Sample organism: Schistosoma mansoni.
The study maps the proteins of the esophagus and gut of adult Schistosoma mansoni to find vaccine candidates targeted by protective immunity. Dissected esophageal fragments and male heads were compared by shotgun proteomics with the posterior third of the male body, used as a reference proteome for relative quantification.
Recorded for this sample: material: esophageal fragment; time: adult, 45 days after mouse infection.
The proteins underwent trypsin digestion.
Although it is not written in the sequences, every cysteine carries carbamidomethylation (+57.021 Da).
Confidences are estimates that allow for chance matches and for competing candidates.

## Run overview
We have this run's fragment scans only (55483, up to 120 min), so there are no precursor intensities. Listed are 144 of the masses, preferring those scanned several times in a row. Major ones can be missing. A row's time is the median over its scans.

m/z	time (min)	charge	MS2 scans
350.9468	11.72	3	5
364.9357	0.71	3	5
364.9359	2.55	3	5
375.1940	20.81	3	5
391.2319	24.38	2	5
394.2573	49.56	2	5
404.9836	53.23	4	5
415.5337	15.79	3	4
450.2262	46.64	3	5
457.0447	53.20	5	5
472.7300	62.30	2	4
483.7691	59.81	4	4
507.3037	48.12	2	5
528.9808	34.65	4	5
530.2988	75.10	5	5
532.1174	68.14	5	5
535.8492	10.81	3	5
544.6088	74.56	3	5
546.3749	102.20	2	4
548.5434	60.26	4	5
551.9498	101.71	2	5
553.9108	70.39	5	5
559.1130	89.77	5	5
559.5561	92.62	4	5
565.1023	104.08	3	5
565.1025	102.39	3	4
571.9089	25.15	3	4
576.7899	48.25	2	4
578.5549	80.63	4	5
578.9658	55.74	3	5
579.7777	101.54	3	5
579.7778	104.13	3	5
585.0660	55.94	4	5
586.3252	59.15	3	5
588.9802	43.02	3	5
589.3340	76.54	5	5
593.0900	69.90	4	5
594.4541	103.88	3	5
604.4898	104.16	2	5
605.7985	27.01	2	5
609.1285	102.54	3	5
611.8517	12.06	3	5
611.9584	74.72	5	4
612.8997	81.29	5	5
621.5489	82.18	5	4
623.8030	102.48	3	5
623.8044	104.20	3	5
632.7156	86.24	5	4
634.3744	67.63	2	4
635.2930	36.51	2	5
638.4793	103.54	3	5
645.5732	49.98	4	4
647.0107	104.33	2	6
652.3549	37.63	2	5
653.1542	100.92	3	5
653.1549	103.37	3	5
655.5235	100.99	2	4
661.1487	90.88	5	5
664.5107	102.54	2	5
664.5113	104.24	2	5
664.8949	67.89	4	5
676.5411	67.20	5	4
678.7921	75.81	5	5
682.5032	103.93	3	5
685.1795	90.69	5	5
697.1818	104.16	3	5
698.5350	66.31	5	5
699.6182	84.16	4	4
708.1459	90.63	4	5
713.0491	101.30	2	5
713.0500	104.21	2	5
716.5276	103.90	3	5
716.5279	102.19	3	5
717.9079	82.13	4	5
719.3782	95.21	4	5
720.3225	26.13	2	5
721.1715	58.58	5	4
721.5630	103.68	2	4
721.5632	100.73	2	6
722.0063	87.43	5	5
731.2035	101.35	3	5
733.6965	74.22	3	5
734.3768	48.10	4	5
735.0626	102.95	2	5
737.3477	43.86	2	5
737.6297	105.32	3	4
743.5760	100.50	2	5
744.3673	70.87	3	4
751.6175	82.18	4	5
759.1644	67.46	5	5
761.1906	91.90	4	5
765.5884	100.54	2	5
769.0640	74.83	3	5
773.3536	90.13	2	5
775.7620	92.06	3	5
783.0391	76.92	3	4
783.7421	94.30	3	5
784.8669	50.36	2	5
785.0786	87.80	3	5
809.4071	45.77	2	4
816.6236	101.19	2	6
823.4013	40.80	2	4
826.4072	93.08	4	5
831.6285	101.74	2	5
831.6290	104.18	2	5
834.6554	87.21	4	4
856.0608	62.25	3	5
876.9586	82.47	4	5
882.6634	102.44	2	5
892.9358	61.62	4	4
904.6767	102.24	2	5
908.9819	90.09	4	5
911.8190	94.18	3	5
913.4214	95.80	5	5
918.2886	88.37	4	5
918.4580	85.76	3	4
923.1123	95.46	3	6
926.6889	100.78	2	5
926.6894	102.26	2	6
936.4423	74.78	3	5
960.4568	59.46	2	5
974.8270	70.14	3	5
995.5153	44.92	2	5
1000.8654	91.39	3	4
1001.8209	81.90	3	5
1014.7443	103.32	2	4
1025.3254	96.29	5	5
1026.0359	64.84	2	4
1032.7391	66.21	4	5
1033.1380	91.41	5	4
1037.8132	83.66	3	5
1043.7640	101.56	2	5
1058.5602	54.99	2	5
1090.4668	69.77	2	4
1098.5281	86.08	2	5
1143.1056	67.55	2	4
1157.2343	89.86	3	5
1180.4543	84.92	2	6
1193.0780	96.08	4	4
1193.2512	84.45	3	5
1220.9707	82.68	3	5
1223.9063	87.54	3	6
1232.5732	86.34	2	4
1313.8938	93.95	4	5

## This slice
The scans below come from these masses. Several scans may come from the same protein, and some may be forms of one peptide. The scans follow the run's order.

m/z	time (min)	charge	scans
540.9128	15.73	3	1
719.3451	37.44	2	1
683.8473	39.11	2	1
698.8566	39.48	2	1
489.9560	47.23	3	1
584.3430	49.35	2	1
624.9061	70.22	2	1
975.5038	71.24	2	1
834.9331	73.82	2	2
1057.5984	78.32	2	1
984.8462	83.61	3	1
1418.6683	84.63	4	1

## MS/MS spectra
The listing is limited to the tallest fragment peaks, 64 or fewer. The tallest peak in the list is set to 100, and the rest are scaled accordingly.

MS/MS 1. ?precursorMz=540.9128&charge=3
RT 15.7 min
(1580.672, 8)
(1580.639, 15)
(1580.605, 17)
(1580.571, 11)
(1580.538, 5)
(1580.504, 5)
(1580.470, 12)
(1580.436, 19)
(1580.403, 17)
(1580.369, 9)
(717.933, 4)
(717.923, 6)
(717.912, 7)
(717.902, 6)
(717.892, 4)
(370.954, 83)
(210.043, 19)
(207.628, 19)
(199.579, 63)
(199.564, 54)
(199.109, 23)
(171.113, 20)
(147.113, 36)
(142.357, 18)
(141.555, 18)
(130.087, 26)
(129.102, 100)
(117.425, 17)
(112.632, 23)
Explained peaks: no assignments
ID: unknown

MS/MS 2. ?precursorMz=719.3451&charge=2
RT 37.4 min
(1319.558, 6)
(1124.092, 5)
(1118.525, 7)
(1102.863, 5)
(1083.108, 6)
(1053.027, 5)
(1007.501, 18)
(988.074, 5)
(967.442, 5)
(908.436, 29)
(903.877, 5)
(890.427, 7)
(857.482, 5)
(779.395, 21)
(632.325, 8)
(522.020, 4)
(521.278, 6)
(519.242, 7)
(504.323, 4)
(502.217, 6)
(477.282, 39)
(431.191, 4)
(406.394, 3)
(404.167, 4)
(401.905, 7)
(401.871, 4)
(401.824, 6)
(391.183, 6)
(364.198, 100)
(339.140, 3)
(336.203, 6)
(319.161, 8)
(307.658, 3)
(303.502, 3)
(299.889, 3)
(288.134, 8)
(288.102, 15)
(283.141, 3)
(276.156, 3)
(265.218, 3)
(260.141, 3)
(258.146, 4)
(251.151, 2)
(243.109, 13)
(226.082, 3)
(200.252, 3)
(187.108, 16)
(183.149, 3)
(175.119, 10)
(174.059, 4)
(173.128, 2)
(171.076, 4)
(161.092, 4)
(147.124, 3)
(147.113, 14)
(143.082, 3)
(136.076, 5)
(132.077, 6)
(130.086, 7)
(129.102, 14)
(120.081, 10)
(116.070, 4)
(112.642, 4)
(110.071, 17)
Explained peaks: 147.113 [y1 +K] | 276.156 [y2 +E] | 391.183 [y3 +D] | 519.242 [y4 +Q] | 632.325 [y5 +I] | 779.395 [y6 +F] | 908.436 [y7 +E] | 1007.501 [y8 +V] | 431.191 [b4] | 129.102 [y1-H2O] | 130.086 [y1-NH3] | 258.146 [y2-H2O] | 502.217 [y4-NH3] | 890.427 [y7-H2O] | 171.076 [b2-H2O] | 161.092 [a2] | 120.081 [F immonium]
ID: STNQVEFIQDEK
Posterior probability: 0.99

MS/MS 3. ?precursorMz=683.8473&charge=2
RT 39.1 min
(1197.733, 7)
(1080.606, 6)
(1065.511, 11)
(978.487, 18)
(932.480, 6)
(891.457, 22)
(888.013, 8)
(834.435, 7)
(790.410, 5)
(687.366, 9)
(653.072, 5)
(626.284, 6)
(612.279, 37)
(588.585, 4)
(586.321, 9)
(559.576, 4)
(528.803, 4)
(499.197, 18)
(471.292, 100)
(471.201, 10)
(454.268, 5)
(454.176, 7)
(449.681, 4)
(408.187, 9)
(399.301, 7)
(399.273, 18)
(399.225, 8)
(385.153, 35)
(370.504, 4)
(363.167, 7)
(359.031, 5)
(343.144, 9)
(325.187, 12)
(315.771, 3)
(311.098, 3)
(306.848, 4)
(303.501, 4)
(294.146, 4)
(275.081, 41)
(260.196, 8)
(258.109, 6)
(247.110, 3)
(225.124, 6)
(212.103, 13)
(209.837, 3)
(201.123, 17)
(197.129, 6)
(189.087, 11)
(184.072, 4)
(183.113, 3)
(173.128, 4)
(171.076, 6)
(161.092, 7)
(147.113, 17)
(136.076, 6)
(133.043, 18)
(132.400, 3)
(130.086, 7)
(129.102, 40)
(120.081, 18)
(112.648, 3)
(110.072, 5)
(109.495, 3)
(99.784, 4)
Explained peaks: 147.113 [y1 +K] | 260.196 [y2 +L] | 471.292 [y4 +PN] | 586.321 [y5 +D] | 687.366 [y6 +T] | 834.435 [y7 +F] | 891.457 [y8 +G] | 978.487 [y9 +S] | 1065.511 [y10 +S] | 201.123 [b2 +IS] | 129.102 [y1-H2O] | 130.086 [y1-NH3] | 454.268 [y4-NH3] | 183.113 [b2-H2O] | 173.128 [a2] | 325.187 [PNL internal] | 120.081 [F immonium]
ID: ISTSSGFTDPNLK
Posterior probability: 0.99

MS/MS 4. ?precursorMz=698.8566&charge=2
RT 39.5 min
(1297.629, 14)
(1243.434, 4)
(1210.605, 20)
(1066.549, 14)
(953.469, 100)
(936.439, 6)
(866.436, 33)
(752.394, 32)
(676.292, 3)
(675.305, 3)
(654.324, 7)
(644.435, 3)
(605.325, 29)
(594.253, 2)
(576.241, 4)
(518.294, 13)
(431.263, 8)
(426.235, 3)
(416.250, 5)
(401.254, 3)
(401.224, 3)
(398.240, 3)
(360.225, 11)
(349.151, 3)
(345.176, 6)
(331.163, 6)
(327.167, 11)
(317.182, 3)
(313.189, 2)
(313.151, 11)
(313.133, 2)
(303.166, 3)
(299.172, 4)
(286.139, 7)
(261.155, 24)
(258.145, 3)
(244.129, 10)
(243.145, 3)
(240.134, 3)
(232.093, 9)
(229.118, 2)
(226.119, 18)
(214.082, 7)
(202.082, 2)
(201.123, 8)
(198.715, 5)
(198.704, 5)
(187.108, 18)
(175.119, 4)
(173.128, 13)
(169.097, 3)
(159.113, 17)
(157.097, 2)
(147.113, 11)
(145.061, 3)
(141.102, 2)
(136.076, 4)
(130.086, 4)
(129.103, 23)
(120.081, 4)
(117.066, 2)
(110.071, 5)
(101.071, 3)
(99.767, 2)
Explained peaks: 147.113 [y1 +K] | 261.155 [y2 +N] | 360.225 [y3 +V] | 431.263 [y4 +A] | 518.294 [y5 +S] | 605.325 [y6 +S] | 752.394 [y7 +F] | 866.436 [y8 +N] | 953.469 [y9 +S] | 1066.549 [y10 +L] | 1210.605 [y12 +GS] | 1297.629 [y13 +S] | 187.108 [b2 +VS] | 244.129 [b3 +G] | 331.163 [b4 +S] | 129.103 [y1-H2O] | 130.086 [y1-NH3] | 243.145 [y2-H2O] | 936.439 [y9-NH3] | 169.097 [b2-H2O] | 226.119 [b3-H2O] | 313.151 [b4-H2O] | 426.235 [b5-H2O] | 159.113 [a2] | 303.166 [a4] | 117.066 [SG-CO internal] | 145.061 [SG internal] | 173.128 [SL-CO internal] | 201.123 [SL internal] | 202.082 [SN internal] | 214.082 [SGS-H2O internal] | 232.093 [SGS internal] | 240.134 [GSL-H2O internal] | 258.145 [GSL internal] | 345.176 [SGSL internal] | 349.151 [SNF internal] | 120.081 [F immonium]
ID: VSGSLSNFSSAVNK
Posterior probability: 0.99

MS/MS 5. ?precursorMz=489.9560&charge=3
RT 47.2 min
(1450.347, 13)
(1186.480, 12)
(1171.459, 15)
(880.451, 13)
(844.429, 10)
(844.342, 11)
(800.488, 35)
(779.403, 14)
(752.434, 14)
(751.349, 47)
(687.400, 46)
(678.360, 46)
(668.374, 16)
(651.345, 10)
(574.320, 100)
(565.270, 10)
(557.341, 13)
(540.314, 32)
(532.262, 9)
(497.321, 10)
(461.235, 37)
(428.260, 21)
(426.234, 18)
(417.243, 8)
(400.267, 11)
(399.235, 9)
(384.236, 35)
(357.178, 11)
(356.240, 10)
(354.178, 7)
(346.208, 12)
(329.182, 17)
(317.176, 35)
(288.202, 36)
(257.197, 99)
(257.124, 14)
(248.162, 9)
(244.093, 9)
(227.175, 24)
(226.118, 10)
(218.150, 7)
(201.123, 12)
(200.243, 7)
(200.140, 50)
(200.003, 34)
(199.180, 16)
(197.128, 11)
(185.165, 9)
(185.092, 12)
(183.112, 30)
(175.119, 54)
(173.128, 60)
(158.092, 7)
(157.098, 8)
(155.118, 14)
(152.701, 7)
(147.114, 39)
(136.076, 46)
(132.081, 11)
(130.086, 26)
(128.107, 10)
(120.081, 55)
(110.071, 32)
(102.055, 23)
Explained peaks: 147.114 [y1 +K] | 218.150 [y2 +A] | 346.208 [y3 +Q] | 461.235 [y4 +D] | 574.320 [y5 +L] | 687.400 [y6 +I] | 800.488 [y7 +I] | 540.314 [b5] | 668.374 [b6 +Q] | 130.086 [y1-NH3] | 200.140 [y2-H2O] | 201.123 [y2-NH3] | 329.182 [y3-NH3] | 226.118 [b2-NH3] | 651.345 [b6-NH3] | 357.178 [LDQ internal] | 426.234 [PSLQ internal]
ID: NKPSLQIILDQAK
Posterior probability: 0.99

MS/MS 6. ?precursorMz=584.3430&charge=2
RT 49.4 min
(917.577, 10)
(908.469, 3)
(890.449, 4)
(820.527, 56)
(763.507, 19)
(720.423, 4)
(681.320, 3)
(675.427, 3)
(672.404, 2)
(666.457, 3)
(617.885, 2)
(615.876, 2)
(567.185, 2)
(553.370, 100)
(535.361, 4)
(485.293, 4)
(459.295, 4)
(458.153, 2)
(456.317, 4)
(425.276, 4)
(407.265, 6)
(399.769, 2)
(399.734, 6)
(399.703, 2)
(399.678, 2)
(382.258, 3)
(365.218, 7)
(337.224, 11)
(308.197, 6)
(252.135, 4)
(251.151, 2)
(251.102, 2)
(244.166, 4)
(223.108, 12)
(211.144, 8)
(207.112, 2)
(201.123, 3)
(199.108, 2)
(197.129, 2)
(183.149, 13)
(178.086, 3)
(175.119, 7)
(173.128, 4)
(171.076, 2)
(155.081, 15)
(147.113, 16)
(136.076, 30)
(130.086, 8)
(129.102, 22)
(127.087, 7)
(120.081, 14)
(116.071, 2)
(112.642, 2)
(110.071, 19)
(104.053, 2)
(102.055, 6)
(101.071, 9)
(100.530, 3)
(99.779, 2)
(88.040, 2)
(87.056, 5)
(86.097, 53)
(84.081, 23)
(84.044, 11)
Explained peaks: 147.113 [y1 +K] | 456.317 [y4 +PLV] | 553.370 [y5 +P] | 666.457 [y6 +L] | 763.507 [y7 +P] | 382.258 [y7^2] | 820.527 [y8 +G] | 917.577 [y9 +P] | 459.295 [y9^2] | 251.102 [b2 +YS] | 129.102 [y1-H2O] | 130.086 [y1-NH3] | 223.108 [a2] | 127.087 [PG-CO internal] | 155.081 [PG internal] | 183.149 [PL-CO internal] | 211.144 [PL internal] | 252.135 [PGP internal] | 308.197 [PLP internal] | 365.218 [PGPL internal] | 407.265 [PPLV internal] | 84.081 [K-NH3 immonium] | 86.097 [L/I immonium] | 136.076 [Y immonium]
ID: YSPGPLPPLVK
Posterior probability: 0.99

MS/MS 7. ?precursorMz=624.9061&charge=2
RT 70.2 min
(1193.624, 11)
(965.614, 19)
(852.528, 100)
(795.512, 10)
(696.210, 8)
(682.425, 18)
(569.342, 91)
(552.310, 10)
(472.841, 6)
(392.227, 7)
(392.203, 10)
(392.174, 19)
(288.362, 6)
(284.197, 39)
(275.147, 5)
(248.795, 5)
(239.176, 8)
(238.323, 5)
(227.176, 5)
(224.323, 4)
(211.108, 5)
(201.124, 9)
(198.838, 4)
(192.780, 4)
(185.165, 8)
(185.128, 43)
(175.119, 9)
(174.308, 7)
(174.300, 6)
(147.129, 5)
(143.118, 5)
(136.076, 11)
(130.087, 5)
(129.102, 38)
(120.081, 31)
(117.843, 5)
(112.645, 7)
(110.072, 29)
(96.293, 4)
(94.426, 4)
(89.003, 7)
Explained peaks: 175.119 [y1 +R] | 569.342 [y5] | 682.425 [y6 +L] | 795.512 [y7 +L] | 852.528 [y8 +G] | 965.614 [y9 +L] | 185.128 [b2 +LA] | 284.197 [b3 +V] | 552.310 [y5-NH3] | 201.124 [IS internal] | 227.176 [LL internal]
ID: LAVLGLLPPISR
Posterior probability: 0.99

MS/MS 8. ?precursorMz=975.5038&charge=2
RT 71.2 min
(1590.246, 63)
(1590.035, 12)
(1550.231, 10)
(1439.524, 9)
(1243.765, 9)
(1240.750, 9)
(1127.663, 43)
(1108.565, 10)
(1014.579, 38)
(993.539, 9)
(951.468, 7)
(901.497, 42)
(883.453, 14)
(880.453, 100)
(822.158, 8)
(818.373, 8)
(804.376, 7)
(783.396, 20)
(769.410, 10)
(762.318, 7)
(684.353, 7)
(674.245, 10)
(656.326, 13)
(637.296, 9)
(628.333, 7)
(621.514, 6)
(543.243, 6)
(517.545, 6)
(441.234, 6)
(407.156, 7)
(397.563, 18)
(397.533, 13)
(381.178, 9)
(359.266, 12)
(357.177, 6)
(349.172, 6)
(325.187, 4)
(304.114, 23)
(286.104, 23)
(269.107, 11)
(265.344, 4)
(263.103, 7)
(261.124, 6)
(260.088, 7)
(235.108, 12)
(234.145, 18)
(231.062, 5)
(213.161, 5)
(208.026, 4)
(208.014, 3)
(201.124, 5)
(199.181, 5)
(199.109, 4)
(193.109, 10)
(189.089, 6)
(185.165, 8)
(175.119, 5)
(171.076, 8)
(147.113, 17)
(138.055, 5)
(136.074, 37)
Explained peaks: 147.113 [y1 +K] | 359.266 [y3 +LV] | 901.497 [y8] | 1014.579 [y9 +L] | 1127.663 [y10 +I] | 1240.750 [y11 +I] | 189.089 [b2 +ST] | 304.114 [b3 +D] | 171.076 [b2-H2O] | 286.104 [b3-H2O] | 260.088 [SGD internal] | 357.177 [DQL internal] | 407.156 [DFSG internal]
ID: STDFSGDIILADDQLLVK
Posterior probability: 0.90

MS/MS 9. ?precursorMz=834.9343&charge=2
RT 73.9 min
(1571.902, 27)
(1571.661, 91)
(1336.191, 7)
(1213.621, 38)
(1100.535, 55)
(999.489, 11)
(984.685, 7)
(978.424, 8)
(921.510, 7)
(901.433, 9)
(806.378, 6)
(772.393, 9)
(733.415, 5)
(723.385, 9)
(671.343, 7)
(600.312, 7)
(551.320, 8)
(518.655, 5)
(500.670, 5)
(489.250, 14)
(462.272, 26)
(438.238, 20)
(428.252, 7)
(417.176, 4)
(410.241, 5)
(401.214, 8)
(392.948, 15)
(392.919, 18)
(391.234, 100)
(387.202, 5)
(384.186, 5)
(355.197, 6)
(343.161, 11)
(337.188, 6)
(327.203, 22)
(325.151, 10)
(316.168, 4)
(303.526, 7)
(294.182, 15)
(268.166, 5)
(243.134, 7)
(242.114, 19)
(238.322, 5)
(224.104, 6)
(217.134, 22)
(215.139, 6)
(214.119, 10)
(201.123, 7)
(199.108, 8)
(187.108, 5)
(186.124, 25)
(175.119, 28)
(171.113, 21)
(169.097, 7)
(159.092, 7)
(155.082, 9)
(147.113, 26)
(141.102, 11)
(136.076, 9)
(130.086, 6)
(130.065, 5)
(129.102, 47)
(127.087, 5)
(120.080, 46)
Explained peaks: 147.113 [y1 +K] | 294.182 [y2 +F] | 391.234 [y3 +P] | 462.272 [y4 +A] | 723.385 [y6 +NF] | 999.489 [y8 +FE] | 1100.535 [y9 +T] | 1213.621 [y10 +L] | 199.108 [b2 +TP] | 343.161 [b4 +GS] | 129.102 [y1-H2O] | 130.086 [y1-NH3] | 325.151 [b4-H2O] | 438.238 [b5-H2O] | 551.320 [b6-H2O] | 171.113 [a2] | 127.087 [PG-CO internal] | 141.102 [AP-CO internal] | 155.082 [PG internal] | 169.097 [AP internal] | 201.123 [SL internal] | 215.139 [LT internal] | 224.104 [PGS-H2O internal] | 242.114 [PGS internal] | 316.168 [FAP internal] | 355.197 [PGSL internal] | 120.080 [F immonium]
ID: TPGSLLTFENFAPFK
Posterior probability: 0.99

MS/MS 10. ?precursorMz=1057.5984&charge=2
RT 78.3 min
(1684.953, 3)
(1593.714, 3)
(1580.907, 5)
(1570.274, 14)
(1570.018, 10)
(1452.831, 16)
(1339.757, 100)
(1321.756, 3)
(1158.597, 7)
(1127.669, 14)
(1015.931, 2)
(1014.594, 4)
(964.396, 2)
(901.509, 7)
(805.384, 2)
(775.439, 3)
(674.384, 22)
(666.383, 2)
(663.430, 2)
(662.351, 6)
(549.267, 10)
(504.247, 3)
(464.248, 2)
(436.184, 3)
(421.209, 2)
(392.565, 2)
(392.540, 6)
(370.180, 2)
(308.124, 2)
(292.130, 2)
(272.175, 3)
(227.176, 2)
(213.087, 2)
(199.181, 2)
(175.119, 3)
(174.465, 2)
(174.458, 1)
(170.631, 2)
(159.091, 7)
Explained peaks: 175.119 [y1 +R] | 674.384 [y6] | 901.509 [y8 +NL] | 1014.594 [y9 +L] | 1127.669 [y10 +L] | 1339.757 [y12 +PD] | 1452.831 [y13 +L] | 1580.907 [y14 +Q] | 227.176 [b2 +LI] | 662.351 [b6] | 775.439 [b7 +L] | 1321.756 [y12-H2O] | 199.181 [a2] | 213.087 [PD internal] | 292.130 [YQ internal] | 308.124 [SGY internal] | 421.209 [ISGY internal] | 436.184 [SGYQ internal] | 666.383 [PDLLNL internal]
ID: LISGYQLPDLLNLPTTSLR
Posterior probability: 0.99

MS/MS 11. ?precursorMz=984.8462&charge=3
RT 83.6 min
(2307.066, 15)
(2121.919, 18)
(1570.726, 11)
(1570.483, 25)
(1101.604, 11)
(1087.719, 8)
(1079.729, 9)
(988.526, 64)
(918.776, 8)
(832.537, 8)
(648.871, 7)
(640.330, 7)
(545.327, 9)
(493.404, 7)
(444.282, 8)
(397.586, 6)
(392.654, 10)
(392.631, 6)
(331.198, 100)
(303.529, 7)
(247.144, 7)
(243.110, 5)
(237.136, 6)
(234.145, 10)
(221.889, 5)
Explained peaks: 234.145 [y2 +SK] | 331.198 [y3 +P] | 444.282 [y4 +L] | 545.327 [y5 +T] | 988.526 [y10] | 1101.604 [y11 +I] | 237.136 [b2 +VH] | 243.110 [NQ internal] | 247.144 [FV internal]
ID: VHNQIQLGDEVTAFVEAIGTDGITLPSK
Posterior probability: 0.90

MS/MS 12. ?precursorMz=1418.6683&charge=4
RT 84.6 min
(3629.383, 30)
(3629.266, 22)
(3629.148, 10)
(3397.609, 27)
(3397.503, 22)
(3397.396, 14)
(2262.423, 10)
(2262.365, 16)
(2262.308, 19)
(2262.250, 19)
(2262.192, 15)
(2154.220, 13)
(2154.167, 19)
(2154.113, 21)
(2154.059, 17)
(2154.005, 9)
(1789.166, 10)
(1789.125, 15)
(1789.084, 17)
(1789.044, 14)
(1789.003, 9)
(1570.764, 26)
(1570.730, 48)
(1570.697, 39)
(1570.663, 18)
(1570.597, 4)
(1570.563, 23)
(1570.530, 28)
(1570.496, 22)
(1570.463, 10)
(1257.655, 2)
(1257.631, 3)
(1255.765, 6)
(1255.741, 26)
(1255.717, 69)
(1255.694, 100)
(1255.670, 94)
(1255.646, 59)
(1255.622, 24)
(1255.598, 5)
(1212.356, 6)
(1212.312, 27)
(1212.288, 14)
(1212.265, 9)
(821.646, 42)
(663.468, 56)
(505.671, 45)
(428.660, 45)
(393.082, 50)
Explained peaks: no assignments
ID: none found

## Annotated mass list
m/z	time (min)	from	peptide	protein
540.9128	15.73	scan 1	unassigned	-
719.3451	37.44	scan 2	STNQVEFIQDEK	Nuclear pore membrane glycoprotein gp210-related (A0A3Q0KNR4)
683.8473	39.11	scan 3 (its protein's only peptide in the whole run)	ISTSSGFTDPNLK	Putative fimbrin/plastin (A0A3Q0KPG5) (rests on one peptide)
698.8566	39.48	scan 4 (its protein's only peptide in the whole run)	VSGSLSNFSSAVNK	COP9 signalosome complex subunit 3 (A0A5K4FDN4) (rests on one peptide)
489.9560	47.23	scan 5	NKPSLQIILDQAK	MRP-S23 domain-containing protein (A0AA82N4Z3)
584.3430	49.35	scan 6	YSPGPLPPLVK	Nuclear pore membrane glycoprotein gp210-related (A0A3Q0KNR4)
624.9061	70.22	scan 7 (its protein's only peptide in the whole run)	LAVLGLLPPISR	HECT-type E3 ubiquitin transferase (A0A3Q0KMS4) (rests on one peptide)
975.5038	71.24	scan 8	STDFSGDIILADDQLLVK	MRP-S23 domain-containing protein (A0AA82N4Z3)
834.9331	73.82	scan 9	TPGSLLTFENFAPFK	Nuclear pore membrane glycoprotein gp210-related (A0A3Q0KNR4)
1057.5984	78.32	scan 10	LISGYQLPDLLNLPTTSLR	Pre-mRNA processing protein prp39-related (A0A3Q0KT32)
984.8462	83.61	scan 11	VHNQIQLGDEVTAFVEAIGTDGITLPSK	Nuclear pore membrane glycoprotein gp210-related (A0A3Q0KNR4)
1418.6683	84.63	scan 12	unassigned	-

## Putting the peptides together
- Scans 2, 6, 9 and 11: 4 peptides of Nuclear pore membrane glycoprotein gp210-related (A0A3Q0KNR4). These scans cover residues 1147-1174, 1778-1789, 1985-1999 and 2383-2393 of its 2492 residues.
- Scans 5 and 8: 2 peptides of MRP-S23 domain-containing protein (A0AA82N4Z3). These scans cover residues 305-335 of its 341 residues.